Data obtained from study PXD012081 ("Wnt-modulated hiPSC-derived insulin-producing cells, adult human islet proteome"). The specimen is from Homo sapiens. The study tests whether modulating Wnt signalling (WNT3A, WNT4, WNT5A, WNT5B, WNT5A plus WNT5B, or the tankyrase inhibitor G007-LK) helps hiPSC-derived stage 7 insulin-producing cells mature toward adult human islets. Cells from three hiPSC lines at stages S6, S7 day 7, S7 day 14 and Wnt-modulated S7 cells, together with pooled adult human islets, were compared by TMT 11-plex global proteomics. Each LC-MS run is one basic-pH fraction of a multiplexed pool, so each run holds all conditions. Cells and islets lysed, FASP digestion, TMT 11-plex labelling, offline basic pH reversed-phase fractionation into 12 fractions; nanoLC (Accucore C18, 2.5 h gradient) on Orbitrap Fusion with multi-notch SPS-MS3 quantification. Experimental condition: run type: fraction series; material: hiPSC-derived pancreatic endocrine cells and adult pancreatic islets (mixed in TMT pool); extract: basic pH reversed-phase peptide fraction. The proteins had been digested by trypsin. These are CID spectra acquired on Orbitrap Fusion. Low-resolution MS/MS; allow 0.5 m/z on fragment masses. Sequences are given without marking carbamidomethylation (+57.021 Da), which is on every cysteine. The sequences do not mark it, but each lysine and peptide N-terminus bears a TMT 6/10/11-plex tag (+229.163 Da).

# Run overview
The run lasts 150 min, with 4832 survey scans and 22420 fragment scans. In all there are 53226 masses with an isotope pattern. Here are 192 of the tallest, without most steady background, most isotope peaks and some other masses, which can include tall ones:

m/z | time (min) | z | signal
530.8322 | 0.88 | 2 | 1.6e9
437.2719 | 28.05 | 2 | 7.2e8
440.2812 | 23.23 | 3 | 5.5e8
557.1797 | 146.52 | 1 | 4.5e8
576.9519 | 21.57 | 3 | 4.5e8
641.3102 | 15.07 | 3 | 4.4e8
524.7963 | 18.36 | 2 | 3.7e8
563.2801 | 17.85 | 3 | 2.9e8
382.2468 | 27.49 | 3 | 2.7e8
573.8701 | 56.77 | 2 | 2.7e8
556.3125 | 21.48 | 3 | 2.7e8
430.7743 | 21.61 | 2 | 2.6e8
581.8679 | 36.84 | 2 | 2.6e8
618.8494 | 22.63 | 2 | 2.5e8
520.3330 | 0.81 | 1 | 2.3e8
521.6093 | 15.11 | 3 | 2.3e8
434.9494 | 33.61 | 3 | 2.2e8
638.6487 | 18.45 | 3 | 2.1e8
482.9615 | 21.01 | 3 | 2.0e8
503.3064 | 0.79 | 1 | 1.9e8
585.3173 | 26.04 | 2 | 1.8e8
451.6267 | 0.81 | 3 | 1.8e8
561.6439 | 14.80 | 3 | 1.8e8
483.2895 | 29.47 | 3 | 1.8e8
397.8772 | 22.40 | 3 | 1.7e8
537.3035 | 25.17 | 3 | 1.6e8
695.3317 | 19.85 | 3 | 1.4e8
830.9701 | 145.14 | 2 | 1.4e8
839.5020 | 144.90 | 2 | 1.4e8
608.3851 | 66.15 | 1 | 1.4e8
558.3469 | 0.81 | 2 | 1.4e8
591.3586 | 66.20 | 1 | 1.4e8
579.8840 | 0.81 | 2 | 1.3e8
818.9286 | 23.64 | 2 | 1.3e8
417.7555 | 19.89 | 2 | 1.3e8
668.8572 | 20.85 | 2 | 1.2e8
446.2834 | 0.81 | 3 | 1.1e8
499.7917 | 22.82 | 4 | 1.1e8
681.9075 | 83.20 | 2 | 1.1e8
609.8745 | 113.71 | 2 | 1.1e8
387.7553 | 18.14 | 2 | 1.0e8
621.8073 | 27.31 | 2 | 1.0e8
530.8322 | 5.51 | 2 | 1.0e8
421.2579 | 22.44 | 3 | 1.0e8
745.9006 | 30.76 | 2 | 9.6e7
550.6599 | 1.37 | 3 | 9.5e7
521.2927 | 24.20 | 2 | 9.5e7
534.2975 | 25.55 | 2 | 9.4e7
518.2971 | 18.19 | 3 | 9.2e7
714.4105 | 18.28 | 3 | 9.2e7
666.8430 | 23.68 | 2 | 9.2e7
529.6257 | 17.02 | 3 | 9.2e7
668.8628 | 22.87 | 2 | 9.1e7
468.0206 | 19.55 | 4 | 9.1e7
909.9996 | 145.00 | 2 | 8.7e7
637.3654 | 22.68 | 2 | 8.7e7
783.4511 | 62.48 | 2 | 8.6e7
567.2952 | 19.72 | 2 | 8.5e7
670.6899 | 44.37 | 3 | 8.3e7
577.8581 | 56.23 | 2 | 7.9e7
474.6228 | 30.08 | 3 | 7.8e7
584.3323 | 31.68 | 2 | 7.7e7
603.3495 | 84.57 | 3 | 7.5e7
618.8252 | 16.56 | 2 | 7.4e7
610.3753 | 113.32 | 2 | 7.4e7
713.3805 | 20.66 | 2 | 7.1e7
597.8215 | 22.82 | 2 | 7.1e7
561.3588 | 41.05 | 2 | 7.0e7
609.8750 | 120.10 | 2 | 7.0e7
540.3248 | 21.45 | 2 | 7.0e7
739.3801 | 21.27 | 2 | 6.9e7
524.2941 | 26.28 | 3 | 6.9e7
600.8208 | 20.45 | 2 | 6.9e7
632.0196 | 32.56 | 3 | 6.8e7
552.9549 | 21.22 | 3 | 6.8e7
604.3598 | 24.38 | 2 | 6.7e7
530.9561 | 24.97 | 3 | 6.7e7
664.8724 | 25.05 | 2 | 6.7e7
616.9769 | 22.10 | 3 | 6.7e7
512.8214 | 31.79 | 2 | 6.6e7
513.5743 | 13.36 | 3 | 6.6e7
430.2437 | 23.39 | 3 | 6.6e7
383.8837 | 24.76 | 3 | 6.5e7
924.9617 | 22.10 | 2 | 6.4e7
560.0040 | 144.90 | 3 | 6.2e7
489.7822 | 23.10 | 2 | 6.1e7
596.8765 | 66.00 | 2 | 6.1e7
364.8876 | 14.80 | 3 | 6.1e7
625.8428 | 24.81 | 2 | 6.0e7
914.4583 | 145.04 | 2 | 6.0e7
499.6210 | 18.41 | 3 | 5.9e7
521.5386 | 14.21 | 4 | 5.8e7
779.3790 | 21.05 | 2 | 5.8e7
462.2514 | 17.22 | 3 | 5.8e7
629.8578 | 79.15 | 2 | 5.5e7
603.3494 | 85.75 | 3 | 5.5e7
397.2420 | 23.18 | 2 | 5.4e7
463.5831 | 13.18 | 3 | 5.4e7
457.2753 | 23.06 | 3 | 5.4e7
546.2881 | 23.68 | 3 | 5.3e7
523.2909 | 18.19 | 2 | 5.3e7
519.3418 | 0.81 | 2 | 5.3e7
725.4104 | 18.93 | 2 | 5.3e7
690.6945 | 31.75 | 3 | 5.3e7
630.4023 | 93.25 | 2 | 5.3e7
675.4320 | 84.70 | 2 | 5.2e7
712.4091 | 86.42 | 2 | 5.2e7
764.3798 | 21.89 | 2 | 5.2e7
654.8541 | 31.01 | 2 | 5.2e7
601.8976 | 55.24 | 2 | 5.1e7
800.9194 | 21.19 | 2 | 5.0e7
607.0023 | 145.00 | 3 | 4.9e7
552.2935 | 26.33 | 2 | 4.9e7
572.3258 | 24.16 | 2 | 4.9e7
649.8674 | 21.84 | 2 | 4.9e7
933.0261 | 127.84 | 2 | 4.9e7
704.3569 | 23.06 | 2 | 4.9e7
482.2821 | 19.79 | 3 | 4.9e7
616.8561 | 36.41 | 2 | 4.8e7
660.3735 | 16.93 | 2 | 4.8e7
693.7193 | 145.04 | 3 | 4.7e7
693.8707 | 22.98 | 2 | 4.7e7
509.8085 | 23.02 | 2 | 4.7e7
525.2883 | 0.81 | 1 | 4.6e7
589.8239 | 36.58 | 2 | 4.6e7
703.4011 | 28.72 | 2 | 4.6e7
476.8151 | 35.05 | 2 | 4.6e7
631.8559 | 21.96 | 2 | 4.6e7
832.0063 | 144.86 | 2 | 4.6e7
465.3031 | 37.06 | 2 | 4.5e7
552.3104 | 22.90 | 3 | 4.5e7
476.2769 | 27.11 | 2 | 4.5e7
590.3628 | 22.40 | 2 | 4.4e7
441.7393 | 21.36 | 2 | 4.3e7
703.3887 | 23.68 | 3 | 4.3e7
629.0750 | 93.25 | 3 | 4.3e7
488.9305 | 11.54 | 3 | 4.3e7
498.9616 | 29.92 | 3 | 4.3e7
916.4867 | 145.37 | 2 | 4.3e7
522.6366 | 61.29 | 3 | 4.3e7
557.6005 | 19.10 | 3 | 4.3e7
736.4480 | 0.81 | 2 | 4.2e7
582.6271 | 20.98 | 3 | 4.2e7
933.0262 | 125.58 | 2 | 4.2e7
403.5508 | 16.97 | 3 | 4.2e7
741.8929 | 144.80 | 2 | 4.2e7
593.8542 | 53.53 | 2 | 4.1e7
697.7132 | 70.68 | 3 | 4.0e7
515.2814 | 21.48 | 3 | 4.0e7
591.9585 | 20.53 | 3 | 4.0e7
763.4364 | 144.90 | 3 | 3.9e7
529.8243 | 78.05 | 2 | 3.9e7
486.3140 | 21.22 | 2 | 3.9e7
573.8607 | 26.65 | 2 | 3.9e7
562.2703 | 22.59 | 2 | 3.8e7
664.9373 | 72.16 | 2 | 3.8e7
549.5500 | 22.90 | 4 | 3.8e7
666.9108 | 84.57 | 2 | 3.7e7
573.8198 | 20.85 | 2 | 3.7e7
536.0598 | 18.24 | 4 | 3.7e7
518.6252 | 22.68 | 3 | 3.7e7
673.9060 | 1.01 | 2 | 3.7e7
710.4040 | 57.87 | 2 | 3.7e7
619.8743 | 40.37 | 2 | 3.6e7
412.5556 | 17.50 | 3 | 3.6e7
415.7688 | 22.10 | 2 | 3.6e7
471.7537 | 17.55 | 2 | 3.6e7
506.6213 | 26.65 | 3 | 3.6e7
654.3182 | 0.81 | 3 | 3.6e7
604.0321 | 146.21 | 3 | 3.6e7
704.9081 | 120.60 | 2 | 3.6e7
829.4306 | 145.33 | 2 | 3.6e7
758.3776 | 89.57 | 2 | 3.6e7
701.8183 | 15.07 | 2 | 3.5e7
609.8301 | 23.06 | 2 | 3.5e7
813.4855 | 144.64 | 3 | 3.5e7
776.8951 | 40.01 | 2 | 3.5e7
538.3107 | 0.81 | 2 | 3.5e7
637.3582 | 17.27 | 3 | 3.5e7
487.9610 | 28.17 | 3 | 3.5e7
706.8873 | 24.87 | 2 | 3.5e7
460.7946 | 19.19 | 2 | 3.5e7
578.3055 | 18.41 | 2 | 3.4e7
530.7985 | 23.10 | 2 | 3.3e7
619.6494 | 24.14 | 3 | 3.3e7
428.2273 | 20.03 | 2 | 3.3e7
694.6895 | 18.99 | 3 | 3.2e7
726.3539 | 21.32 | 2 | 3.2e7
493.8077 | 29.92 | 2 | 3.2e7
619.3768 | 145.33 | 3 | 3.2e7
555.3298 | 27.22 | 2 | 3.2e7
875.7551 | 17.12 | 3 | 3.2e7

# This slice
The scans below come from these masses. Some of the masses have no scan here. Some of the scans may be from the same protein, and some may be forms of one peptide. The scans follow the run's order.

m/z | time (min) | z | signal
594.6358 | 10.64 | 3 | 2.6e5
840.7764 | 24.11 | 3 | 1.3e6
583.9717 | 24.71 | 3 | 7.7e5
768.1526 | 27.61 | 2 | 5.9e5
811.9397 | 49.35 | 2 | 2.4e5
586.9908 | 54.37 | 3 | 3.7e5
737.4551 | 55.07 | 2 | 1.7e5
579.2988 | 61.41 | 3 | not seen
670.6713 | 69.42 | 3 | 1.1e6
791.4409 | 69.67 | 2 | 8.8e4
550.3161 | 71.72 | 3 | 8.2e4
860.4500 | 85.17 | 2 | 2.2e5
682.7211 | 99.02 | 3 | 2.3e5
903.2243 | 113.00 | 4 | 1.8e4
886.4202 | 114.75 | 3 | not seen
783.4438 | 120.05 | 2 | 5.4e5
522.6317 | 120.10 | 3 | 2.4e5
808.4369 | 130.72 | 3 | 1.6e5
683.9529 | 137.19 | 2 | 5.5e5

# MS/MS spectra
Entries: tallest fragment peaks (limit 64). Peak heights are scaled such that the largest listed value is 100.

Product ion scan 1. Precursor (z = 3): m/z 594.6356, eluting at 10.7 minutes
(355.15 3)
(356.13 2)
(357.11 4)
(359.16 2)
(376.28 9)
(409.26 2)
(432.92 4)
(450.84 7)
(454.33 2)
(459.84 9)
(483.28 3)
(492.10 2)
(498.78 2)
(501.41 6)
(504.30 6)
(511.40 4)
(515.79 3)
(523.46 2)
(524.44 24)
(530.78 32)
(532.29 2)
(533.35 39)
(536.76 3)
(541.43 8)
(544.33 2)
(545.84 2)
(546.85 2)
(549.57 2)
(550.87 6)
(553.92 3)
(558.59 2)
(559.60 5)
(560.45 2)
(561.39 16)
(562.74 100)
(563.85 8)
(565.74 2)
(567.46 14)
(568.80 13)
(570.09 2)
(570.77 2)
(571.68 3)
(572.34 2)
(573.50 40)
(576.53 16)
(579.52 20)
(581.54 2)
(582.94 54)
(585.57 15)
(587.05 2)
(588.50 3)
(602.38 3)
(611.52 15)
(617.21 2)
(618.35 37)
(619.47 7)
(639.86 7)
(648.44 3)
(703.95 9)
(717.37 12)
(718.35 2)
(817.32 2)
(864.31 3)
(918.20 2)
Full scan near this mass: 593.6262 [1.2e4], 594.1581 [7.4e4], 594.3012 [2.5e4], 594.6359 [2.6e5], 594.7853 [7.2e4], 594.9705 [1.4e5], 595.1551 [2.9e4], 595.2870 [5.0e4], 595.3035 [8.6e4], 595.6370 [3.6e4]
Fragment assignments: 376.28 (y1), 432.92 (y6(2+)), 454.33 (b2), 459.84 (b6(2+)), 504.30 (y2), 524.44 (b7-H2O(2+)), 533.35 (b7(2+)), 541.43 (b3), 561.39 (y3), 582.94 (b8(2+)), 611.52 (b9(2+)), 618.35 (y4), 619.47 (y4 isotope), 639.86 (b10(2+)), 703.95 (b11(2+)), 717.37 (y5), 718.35 (y5 isotope), 817.32 (b5)
Best hit: SHSM(+15.99)ETM(+15.99)VGGQK
Reliability: high, 99%
Source protein: Rap1 GTPase-activating protein 2 (RAP1GAP2, Q684P5)

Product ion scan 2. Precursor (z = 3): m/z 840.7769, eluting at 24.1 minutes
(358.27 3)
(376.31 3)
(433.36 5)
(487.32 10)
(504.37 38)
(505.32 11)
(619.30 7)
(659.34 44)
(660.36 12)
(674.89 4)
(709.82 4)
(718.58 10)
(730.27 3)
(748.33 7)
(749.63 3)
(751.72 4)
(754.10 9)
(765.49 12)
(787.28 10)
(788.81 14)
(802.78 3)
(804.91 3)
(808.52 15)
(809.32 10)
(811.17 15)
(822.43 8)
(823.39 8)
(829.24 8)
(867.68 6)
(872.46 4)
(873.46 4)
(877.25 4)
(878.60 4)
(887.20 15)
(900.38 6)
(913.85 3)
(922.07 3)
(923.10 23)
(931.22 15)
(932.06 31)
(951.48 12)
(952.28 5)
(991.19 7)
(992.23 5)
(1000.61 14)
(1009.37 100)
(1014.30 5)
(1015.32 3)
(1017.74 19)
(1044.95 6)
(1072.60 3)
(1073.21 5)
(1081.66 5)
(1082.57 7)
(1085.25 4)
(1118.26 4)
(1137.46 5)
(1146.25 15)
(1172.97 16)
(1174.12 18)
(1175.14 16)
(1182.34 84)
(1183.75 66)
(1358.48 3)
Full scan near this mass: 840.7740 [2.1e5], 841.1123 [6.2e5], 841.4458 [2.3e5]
Fragment assignments: 376.31 (y1), 433.36 (y2), 487.32 (b3), 504.37 (y3), 505.32 (y3 isotope), 619.30 (y4), 659.34 (b5), 660.36 (b5 isotope), 674.89 (y8(2+)), 718.58 (y9(2+)), 748.33 (y5), 754.10 (y10(2+)), 765.49 (b11(2+)), 787.28 (b6), 811.17 (y11(2+)), 822.43 (b12(2+)), 867.68 (y12(2+)), 887.20 (b13(2+)), 900.38 (b7), 951.48 (b14(2+)), 1009.37 (b15(2+)), 1017.74 (y15(2+))
Best hit: GAEGDQINASKNEEDAGK
Reliability: high, 99%
Source protein: Heterogeneous nuclear ribonucleoprotein A/B (HNRNPAB, Q99729)

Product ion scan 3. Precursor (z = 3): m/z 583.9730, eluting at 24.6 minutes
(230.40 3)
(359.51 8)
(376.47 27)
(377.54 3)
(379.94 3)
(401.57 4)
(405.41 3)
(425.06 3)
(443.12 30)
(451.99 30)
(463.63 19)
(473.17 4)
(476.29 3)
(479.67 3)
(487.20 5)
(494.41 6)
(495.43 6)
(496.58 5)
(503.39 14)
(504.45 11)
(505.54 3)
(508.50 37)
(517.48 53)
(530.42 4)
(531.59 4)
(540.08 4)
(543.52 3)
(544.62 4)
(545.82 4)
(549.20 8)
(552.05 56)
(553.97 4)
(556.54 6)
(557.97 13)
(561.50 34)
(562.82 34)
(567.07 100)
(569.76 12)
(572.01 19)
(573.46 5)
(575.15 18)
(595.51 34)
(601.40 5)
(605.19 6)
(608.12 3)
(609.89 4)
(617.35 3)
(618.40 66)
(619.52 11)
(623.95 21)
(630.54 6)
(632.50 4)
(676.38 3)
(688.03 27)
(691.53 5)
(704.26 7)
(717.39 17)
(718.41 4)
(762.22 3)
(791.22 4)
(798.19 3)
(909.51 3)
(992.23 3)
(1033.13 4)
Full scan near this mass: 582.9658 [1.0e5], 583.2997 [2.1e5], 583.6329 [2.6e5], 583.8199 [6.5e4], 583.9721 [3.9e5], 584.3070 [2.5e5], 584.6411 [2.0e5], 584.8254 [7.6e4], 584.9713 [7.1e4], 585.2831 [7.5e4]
Relative to scan 1, the neutral mass is about 31.99 Da lighter. The peaks in common include scan 1's y1, y3 and y4. Moved by the same mass, divided by the ion's charge: scan 1's b7(2+) to 517.48, b8(2+) to 567.07, b9(2+) to 595.51, b10(2+) to 623.95, b11(2+) to 688.03.
Fragment assignments: 376.47 (y1), 377.54 (y1 isotope), 425.06 (y6(2+)), 443.12 (b6-H2O(2+)), 451.99 (b6(2+)), 508.50 (b7-H2O(2+)), 517.48 (b7(2+)), 540.08 (y8(2+)), 557.97 (b8-H2O(2+)), 561.50 (y3), 567.07 (b8(2+)), 595.51 (b9(2+)), 601.40 (y4-NH3), 618.40 (y4), 619.52 (y4 isotope), 623.95 (b10(2+)), 688.03 (b11(2+)), 717.39 (y5 or y11(2+))
Best hit: SHSMETMVGGQK
Reliability: high, 99%
Source protein: Rap1 GTPase-activating protein 2 (RAP1GAP2, Q684P5)

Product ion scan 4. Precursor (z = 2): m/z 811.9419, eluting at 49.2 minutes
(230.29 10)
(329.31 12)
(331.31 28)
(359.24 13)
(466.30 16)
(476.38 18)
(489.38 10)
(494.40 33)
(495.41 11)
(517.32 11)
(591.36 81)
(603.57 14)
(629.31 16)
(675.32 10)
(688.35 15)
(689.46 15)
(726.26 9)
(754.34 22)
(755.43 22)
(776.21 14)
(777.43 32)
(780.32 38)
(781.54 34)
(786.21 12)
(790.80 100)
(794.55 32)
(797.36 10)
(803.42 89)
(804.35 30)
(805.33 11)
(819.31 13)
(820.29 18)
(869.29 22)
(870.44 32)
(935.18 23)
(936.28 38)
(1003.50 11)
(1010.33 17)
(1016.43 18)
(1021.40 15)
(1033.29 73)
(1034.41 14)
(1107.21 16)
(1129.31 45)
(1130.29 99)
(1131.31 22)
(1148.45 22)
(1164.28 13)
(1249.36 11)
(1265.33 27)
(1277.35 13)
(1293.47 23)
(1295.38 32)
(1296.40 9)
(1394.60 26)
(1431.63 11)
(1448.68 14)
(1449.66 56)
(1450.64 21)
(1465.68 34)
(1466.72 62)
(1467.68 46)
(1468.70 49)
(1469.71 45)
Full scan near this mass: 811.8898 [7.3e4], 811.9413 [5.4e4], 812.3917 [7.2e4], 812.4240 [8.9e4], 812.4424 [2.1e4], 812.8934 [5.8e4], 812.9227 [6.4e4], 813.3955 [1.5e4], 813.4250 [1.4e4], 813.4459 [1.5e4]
Fragment assignments: 331.31 (b1), 466.30 (a2), 476.38 (b2-H2O), 494.40 (b2), 495.41 (b2 isotope), 517.32 (y4), 591.36 (b3), 754.34 (b4), 869.29 (y8), 1129.31 (y10), 1431.63 (b11-NH3), 1448.68 (b11)
Best hit: TYPYPGTPITQR
Reliability: high, 99%
Source protein: F-box only protein 42 (FBXO42, Q6P3S6)

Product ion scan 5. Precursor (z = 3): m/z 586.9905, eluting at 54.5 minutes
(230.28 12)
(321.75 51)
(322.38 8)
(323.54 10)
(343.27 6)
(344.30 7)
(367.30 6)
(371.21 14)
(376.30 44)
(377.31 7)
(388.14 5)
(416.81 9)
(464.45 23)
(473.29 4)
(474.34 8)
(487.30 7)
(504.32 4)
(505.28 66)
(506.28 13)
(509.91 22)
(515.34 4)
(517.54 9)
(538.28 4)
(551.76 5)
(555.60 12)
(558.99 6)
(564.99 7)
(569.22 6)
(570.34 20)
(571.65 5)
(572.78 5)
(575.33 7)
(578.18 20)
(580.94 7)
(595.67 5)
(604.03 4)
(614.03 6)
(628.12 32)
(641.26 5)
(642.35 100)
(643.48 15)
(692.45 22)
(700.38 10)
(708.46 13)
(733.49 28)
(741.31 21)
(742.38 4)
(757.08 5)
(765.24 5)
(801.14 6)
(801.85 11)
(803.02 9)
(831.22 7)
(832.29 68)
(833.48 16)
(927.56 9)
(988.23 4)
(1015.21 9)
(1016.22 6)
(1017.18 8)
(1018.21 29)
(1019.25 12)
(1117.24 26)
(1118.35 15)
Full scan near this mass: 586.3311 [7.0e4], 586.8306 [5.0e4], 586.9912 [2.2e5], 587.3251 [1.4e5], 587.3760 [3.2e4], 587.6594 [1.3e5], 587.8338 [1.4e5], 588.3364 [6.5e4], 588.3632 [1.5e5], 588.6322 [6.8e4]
Fragment assignments: 321.75 (y3(2+)), 344.30 (b1), 371.21 (y4(2+)), 376.30 (y1), 377.31 (y1 isotope), 416.81 (b5(2+)), 464.45 (y5(2+)), 487.30 (y2-H2O), 505.28 (y2), 506.28 (y2 isotope), 509.91 (b6(2+)), 570.34 (b3), 628.12 (b8(2+)), 642.35 (y3), 643.48 (y3 isotope), 692.45 (b9(2+)), 708.46 (y9(2+)), 733.49 (b4), 741.31 (y4), 742.38 (y4 isotope), 832.29 (b5), 833.48 (b5 isotope), 927.56 (y5)
Best hit: NPEYVWVHEK
Reliability: high, 99%
Source protein: Probable ATP-dependent RNA helicase DDX10 (DDX10, Q13206)

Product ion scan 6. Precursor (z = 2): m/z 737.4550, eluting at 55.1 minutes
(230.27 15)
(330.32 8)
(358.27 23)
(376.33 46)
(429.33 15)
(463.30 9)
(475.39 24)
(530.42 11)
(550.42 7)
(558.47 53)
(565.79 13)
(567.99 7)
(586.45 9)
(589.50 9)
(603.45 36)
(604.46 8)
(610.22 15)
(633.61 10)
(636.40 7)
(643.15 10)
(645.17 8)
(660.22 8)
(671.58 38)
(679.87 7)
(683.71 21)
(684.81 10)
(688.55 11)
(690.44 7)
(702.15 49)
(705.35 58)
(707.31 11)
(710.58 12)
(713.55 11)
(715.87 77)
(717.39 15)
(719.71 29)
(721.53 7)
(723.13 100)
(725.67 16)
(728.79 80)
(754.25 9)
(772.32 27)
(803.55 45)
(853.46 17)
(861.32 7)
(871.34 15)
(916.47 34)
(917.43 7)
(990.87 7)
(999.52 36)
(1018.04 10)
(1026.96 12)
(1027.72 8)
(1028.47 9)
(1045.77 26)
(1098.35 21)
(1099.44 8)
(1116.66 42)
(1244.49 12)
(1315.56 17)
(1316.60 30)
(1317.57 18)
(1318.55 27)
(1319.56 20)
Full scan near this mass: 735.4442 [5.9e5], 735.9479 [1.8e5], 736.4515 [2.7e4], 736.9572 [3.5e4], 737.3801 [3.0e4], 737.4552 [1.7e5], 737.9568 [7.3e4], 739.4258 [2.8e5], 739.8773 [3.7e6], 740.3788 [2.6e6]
Fragment assignments: 330.32 (a1), 358.27 (b1), 376.33 (y1), 429.33 (b2), 475.39 (y2), 530.42 (a3), 558.47 (b3), 586.45 (y3-NH3), 603.45 (y3), 604.46 (y3 isotope), 671.58 (b4), 728.79 (precursor-H2O(2+)), 772.32 (b5), 803.55 (y5), 853.46 (b6-H2O), 916.47 (y6), 917.43 (y6 isotope), 999.52 (b7), 1045.77 (y7), 1116.66 (y8)
Best hit: QAELTVQVK
Reliability: high, 99%
Source protein: Poliovirus receptor (PVR, P15151)

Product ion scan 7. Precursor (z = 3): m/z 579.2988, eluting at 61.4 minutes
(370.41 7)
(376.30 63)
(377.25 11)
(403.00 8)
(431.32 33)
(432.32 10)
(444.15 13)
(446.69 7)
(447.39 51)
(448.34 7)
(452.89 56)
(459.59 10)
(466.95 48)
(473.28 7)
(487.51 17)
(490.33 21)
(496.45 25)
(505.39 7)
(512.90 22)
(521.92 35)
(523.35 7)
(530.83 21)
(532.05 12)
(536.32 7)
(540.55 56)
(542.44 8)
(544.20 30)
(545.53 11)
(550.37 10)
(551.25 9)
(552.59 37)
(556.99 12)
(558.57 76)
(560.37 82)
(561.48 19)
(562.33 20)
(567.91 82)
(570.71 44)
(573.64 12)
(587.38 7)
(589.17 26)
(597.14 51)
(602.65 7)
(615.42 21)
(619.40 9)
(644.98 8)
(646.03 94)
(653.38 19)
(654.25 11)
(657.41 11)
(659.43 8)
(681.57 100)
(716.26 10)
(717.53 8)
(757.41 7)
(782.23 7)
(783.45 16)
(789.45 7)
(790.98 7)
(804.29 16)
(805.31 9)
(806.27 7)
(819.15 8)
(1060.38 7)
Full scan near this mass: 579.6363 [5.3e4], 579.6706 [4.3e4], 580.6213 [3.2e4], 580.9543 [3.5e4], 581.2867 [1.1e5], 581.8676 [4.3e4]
Fragment assignments: 403.00 (y7(2+)), 431.32 (y4), 432.32 (y4 isotope), 459.59 (y8(2+)), 466.95 (b6(2+)), 540.55 (b7(2+)), 544.20 (y5), 573.64 (precursor-H2O(3+)), 597.14 (b8(2+)), 653.38 (b9(2+)), 657.41 (y6), 717.53 (b11(2+)), 804.29 (y7), 805.31 (y7 isotope)
Best hit: M(+15.99)PACNIM(+15.99)LLGAQR
Reliability: fairly high, 90%
Source protein: U4/U6 small nuclear ribonucleoprotein Prp31 (PRPF31, Q8WWY3)

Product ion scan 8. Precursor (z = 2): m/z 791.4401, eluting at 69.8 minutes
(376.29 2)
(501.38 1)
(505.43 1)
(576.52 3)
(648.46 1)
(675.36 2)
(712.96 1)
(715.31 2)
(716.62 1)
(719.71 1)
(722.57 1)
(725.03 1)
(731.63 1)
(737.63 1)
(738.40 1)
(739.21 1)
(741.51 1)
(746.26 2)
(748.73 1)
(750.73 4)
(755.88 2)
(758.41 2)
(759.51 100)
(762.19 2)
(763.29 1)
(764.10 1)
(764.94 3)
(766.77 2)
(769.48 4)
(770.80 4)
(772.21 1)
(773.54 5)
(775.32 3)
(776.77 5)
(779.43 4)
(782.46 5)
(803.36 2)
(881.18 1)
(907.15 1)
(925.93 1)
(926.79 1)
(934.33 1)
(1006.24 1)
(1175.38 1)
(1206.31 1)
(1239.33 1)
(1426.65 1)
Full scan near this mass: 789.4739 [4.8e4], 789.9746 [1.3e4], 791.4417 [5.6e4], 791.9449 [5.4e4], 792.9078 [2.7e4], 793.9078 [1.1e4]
Fragment assignments: 376.29 (y1), 576.52 (y3), 779.43 (b5), 782.46 (precursor-H2O(2+))
Best hit: LSAM(+15.99)MGAVAEK
Reliability: fairly high, 85%
Source protein: N(6)-adenosine-methyltransferase catalytic subunit METTL3 (METTL3, Q86U44)

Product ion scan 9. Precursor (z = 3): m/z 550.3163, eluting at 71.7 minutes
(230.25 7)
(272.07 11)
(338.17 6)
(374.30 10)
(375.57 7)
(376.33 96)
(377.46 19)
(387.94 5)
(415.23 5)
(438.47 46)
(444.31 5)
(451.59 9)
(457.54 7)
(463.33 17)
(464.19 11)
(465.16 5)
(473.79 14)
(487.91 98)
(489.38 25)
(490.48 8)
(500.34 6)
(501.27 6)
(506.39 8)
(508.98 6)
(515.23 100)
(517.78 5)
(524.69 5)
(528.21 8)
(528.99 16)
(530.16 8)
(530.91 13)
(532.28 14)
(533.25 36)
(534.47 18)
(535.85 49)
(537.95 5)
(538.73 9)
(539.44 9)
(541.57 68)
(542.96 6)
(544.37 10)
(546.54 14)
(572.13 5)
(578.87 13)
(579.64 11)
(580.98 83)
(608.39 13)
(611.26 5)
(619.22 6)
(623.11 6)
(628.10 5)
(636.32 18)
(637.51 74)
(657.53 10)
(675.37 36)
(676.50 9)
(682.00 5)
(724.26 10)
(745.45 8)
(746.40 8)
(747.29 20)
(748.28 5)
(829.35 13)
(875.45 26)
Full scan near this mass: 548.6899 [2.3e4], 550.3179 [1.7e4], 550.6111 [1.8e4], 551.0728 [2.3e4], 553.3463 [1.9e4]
Fragment assignments: 376.33 (y1), 377.46 (y1 isotope), 387.94 (y5(2+)), 438.47 (b5(2+)), 487.91 (b6(2+)), 489.38 (y2), 490.48 (y2 isotope), 506.39 (b2), 544.37 (precursor-H2O(3+)), 546.54 (y3), 580.98 (b8(2+)), 619.22 (b3), 657.53 (y4-H2O), 675.37 (y4), 676.50 (y4 isotope), 747.29 (b4), 748.28 (b4 isotope), 875.45 (b5)
Best hit: M(+15.99)ELQQVEGLK
Reliability: high, 99%
Source protein: RUN and FYVE domain-containing protein 1 (RUFY1, Q96T51)

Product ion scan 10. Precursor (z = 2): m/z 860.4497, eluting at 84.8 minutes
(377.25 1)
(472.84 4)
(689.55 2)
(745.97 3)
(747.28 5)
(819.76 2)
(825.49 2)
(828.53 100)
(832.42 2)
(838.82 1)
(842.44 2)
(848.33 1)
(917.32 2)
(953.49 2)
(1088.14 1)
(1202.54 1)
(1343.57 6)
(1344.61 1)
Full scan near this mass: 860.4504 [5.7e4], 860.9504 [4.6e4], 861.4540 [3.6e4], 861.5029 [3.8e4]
Fragment assignments: 377.25 (b1), 1343.57 (y12), 1344.61 (y12 isotope)
Best hit: M(+15.99)PACNIMLLGAQR
Reliability: low, 55%
Source protein: U4/U6 small nuclear ribonucleoprotein Prp31 (PRPF31, Q8WWY3), if the peptide is right

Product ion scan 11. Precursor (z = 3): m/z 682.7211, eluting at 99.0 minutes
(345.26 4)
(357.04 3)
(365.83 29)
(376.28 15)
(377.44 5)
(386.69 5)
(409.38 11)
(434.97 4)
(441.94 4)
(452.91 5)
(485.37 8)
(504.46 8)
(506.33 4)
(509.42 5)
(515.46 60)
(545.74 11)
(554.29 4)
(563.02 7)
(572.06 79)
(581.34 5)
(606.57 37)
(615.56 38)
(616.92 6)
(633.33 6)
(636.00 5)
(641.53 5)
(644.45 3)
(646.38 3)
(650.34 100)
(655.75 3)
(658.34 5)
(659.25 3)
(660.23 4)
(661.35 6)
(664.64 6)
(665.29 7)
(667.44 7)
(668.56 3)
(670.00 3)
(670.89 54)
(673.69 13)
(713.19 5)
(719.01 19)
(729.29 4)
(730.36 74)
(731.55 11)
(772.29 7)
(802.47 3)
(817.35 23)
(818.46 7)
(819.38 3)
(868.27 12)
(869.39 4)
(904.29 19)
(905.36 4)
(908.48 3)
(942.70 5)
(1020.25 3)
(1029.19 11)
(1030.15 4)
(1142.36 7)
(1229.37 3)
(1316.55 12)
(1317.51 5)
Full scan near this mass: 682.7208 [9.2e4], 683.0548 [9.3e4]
Fragment assignments: 365.83 (y4(2+)), 376.28 (y1), 377.44 (y1 isotope), 409.38 (y5(2+)), 485.37 (b3), 504.46 (y2), 509.42 (y7(2+)), 515.46 (b8(2+)), 554.29 (b4-H2O), 572.06 (b9(2+) or b4), 606.57 (b10-H2O(2+)), 615.56 (b10(2+)), 633.33 (y3), 650.34 (b11-H2O(2+) or b11-NH3(2+)), 730.36 (y4), 731.55 (y4 isotope), 817.35 (y5), 818.46 (y5 isotope), 904.29 (y6), 905.36 (y6 isotope), 1316.55 (b11), 1317.51 (b11 isotope)
Best hit: GVVSLSQELSSPEQK
Reliability: high, 99%
Source protein: AP-4 complex subunit mu-1 (AP4M1, O00189)

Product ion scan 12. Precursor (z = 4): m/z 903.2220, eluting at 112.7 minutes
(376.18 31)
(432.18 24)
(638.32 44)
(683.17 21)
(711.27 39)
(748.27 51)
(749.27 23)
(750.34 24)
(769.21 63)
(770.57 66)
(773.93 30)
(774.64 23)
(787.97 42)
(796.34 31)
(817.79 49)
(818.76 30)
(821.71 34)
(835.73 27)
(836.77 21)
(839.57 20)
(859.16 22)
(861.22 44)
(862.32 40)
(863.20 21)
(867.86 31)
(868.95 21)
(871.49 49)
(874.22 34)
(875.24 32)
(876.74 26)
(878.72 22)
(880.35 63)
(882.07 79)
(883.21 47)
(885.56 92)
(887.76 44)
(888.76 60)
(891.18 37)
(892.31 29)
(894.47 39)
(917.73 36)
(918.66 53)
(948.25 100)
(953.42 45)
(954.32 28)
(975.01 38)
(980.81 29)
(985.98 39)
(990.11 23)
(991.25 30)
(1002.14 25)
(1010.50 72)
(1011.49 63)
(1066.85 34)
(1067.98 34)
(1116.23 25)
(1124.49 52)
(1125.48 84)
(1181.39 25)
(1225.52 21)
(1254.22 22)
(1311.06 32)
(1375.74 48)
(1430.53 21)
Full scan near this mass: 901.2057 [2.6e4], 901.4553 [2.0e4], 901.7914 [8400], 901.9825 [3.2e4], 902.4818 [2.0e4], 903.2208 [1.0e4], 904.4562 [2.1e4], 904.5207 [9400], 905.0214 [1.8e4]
Fragment assignments: 750.34 (y20(3+)), 769.21 (y8), 774.64 (y13(2+)), 787.97 (y21(3+)), 953.42 (y17(2+)), 1010.50 (y18(2+)), 1124.49 (y20(2+)), 1181.39 (y21(2+)), 1311.06 (y24(2+))
Best hit: IYQN(+0.98)IQDGSLDLNAAESGVQHKPSAPQGGR
Reliability: medium, 65%
Runners-up: IYQ(+0.98)NIQDGSLDLNAAESGVQHKPSAPQGGR (very low, 10%); IYQNIQ(+0.98)DGSLDLNAAESGVQHKPSAPQGGR (very low, 10%)
Too few site-determining ions to place the modification firmly.
Source protein: Ras-related protein Rab-14 (RAB14, P61106)

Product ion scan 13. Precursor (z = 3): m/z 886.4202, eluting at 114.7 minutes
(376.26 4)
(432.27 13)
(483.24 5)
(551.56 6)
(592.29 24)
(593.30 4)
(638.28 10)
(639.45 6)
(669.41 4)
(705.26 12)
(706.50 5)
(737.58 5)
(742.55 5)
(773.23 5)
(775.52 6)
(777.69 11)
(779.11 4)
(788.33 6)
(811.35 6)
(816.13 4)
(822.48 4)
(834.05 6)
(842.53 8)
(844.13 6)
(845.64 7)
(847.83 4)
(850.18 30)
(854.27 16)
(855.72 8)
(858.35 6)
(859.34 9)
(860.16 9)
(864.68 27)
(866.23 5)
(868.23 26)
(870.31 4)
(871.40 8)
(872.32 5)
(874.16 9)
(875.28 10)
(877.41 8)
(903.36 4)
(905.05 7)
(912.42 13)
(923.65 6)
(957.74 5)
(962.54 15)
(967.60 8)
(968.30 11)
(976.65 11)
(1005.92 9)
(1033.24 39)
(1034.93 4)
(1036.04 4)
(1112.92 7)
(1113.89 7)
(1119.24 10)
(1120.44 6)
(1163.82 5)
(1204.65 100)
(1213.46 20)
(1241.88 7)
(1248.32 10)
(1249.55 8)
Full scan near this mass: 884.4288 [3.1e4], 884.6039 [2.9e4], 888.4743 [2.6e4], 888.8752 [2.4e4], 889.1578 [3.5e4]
Fragment assignments: 432.27 (y4), 592.29 (y5), 593.30 (y5 isotope), 705.26 (y6 or y12(2+)), 811.35 (b12(2+)), 912.42 (b14(2+)), 1033.24 (b16(2+)), 1204.65 (b19-H2O(2+)), 1213.46 (b19(2+))
Best hit: VLGENYTLEDEEDSQ(+0.98)ICTVGR
Reliability: very low, 35%
Source protein: 116 kDa U5 small nuclear ribonucleoprotein component (EFTUD2, Q15029), if the peptide is right

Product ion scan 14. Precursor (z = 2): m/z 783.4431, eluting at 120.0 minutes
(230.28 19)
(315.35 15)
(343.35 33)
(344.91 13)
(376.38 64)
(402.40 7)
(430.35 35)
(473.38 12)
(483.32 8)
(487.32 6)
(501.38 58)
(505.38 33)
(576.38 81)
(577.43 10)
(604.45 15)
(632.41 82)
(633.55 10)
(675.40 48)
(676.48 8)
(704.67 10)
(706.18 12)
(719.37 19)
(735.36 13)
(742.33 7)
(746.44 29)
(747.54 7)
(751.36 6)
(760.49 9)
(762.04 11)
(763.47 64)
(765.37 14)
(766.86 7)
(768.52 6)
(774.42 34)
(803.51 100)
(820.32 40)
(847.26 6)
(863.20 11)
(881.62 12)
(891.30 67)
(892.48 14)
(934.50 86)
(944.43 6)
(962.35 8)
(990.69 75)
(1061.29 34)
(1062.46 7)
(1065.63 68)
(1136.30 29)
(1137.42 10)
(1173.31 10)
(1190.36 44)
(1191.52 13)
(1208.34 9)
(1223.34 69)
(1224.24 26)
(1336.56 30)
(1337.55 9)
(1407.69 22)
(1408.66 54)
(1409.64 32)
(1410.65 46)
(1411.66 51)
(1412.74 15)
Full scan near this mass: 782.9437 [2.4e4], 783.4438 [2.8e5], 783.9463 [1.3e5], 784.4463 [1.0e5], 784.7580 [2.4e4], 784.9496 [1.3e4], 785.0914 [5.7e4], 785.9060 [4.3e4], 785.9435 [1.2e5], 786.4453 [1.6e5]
Relative to scan 8, the neutral mass is about 15.99 Da lighter. The peaks in common include scan 8's y1 and y3. Shifted by that mass: that scan's b5 to 763.47.
Fragment assignments: 315.35 (a1), 343.35 (b1), 376.38 (y1), 430.35 (b2), 473.38 (a3), 483.32 (b3-H2O), 487.32 (y2-H2O), 501.38 (b3), 505.38 (y2), 576.38 (y3), 577.43 (y3 isotope), 604.45 (a4), 632.41 (b4), 633.55 (b4 isotope), 675.40 (y4), 676.48 (y4 isotope), 735.36 (a5), 746.44 (y5), 747.54 (y5 isotope), 763.47 (b5), 774.42 (precursor-H2O(2+)), 803.51 (y6), 820.32 (b6), 891.30 (b7), 892.48 (b7 isotope), 934.50 (y7), 990.69 (b8), 1065.63 (y8), 1223.34 (y10), 1224.24 (y10 isotope)
Best hit: LSAMMGAVAEK
Reliability: high, 99%
Source protein: N(6)-adenosine-methyltransferase catalytic subunit METTL3 (METTL3, Q86U44)

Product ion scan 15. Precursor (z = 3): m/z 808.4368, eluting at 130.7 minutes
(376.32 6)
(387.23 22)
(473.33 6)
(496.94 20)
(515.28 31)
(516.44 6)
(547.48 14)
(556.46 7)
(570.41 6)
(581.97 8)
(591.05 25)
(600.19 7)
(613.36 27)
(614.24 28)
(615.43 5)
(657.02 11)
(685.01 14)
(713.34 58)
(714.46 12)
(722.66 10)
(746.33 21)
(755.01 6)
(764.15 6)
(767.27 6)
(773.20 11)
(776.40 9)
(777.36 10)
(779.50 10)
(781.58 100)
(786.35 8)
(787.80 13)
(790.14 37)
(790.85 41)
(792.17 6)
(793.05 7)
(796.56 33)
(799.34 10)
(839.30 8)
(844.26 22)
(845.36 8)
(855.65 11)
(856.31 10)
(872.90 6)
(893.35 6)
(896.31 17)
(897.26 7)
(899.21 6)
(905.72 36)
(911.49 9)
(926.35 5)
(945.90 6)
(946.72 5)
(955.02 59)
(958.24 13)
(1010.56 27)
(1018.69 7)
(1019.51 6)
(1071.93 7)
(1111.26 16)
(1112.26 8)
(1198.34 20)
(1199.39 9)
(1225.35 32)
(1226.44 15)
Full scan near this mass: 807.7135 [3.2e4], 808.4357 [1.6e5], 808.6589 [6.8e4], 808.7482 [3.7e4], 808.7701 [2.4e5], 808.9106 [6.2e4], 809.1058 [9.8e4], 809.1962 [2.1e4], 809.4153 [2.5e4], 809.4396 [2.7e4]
Fragment assignments: 387.23 (y3), 515.28 (y4), 516.44 (y4 isotope), 600.19 (b3), 613.36 (y11(2+)), 614.24 (y5), 615.43 (y5 isotope), 657.02 (y12(2+)), 713.34 (y6 or b4), 781.58 (b13-H2O(2+)), 790.85 (b13(2+)), 844.26 (y7), 845.36 (y7 isotope), 856.31 (y16(2+) or b14(2+)), 893.35 (b6-H2O), 905.72 (b15(2+)), 911.49 (b6), 945.90 (b16-H2O(2+)), 955.02 (b16(2+)), 1010.56 (b7), 1225.35 (y11), 1226.44 (y11 isotope)
Best hit: QQNLPTVTSPGNLMVVQPDR
Reliability: high, 99%
Source protein: Phosphoinositide 3-kinase adapter protein 1 (PIK3AP1, Q6ZUJ8)

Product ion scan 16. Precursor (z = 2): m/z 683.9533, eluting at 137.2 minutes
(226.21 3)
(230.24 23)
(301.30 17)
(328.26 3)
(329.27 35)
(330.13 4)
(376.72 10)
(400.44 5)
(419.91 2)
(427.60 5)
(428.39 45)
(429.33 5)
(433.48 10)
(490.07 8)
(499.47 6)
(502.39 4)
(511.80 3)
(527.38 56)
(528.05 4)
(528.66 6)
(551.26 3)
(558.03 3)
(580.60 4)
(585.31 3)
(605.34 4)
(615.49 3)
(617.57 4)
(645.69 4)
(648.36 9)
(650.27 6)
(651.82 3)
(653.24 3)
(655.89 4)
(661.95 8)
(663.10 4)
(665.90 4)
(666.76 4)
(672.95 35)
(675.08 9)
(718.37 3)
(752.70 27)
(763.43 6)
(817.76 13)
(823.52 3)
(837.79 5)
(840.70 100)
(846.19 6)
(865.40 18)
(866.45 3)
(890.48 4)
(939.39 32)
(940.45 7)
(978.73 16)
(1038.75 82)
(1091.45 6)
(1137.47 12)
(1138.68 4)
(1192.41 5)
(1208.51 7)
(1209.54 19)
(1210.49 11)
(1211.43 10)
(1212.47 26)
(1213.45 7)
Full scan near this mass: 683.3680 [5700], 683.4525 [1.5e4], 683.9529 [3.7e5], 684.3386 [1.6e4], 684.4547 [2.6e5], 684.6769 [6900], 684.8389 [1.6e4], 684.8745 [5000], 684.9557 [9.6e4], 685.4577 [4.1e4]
Fragment assignments: 301.30 (a1), 329.27 (b1), 400.44 (a2), 428.39 (b2), 429.33 (b2 isotope), 499.47 (a3), 502.39 (y4), 527.38 (b3), 615.49 (y5), 675.08 (precursor-H2O(2+)), 752.70 (b5), 823.52 (y7-NH3), 840.70 (y7), 865.40 (b6), 866.45 (b6 isotope), 939.39 (y8), 940.45 (y8 isotope), 978.73 (b7), 1038.75 (y9)
Best hit: VVVPQIIITR
Reliability: high, 99%
Source protein: Spermatogenesis-associated protein 33 (SPATA33, Q96N06)

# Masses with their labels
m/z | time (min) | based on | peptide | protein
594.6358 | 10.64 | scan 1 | SHSM(+15.99)ETM(+15.99)VGGQK | RAP1GAP2
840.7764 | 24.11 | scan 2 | GAEGDQINASKNEEDAGK | HNRNPAB
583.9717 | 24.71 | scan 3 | SHSMETMVGGQK | RAP1GAP2
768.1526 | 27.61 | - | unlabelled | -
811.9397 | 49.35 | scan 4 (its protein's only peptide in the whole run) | TYPYPGTPITQR | FBXO42 (rests on one peptide)
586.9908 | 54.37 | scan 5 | NPEYVWVHEK | DDX10
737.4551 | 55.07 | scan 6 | QAELTVQVK | PVR
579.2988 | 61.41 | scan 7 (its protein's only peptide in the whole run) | M(+15.99)PACNIM(+15.99)LLGAQR | PRPF31 (rests on one peptide)
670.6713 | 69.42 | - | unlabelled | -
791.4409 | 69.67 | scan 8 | LSAM(+15.99)MGAVAEK | METTL3
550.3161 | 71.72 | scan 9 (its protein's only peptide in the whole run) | M(+15.99)ELQQVEGLK | RUFY1 (rests on one peptide)
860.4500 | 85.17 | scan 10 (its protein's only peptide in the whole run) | M(+15.99)PACNIMLLGAQR (uncertain) | PRPF31, if the peptide is right (rests on one peptide)
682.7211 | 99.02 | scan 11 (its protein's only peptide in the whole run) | GVVSLSQELSSPEQK | AP4M1 (rests on one peptide)
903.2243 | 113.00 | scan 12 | IYQN(+0.98)IQDGSLDLNAAESGVQHKPSAPQGGR (site uncertain) | RAB14
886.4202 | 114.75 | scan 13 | VLGENYTLEDEEDSQ(+0.98)ICTVGR (only a guess) | EFTUD2, if the peptide is right
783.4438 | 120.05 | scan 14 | LSAMMGAVAEK | METTL3
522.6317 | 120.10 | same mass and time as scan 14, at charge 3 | LSAMMGAVAEK | METTL3
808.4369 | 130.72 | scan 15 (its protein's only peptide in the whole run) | QQNLPTVTSPGNLMVVQPDR | PIK3AP1 (rests on one peptide)
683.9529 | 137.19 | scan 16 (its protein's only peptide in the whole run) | VVVPQIIITR | SPATA33 (rests on one peptide)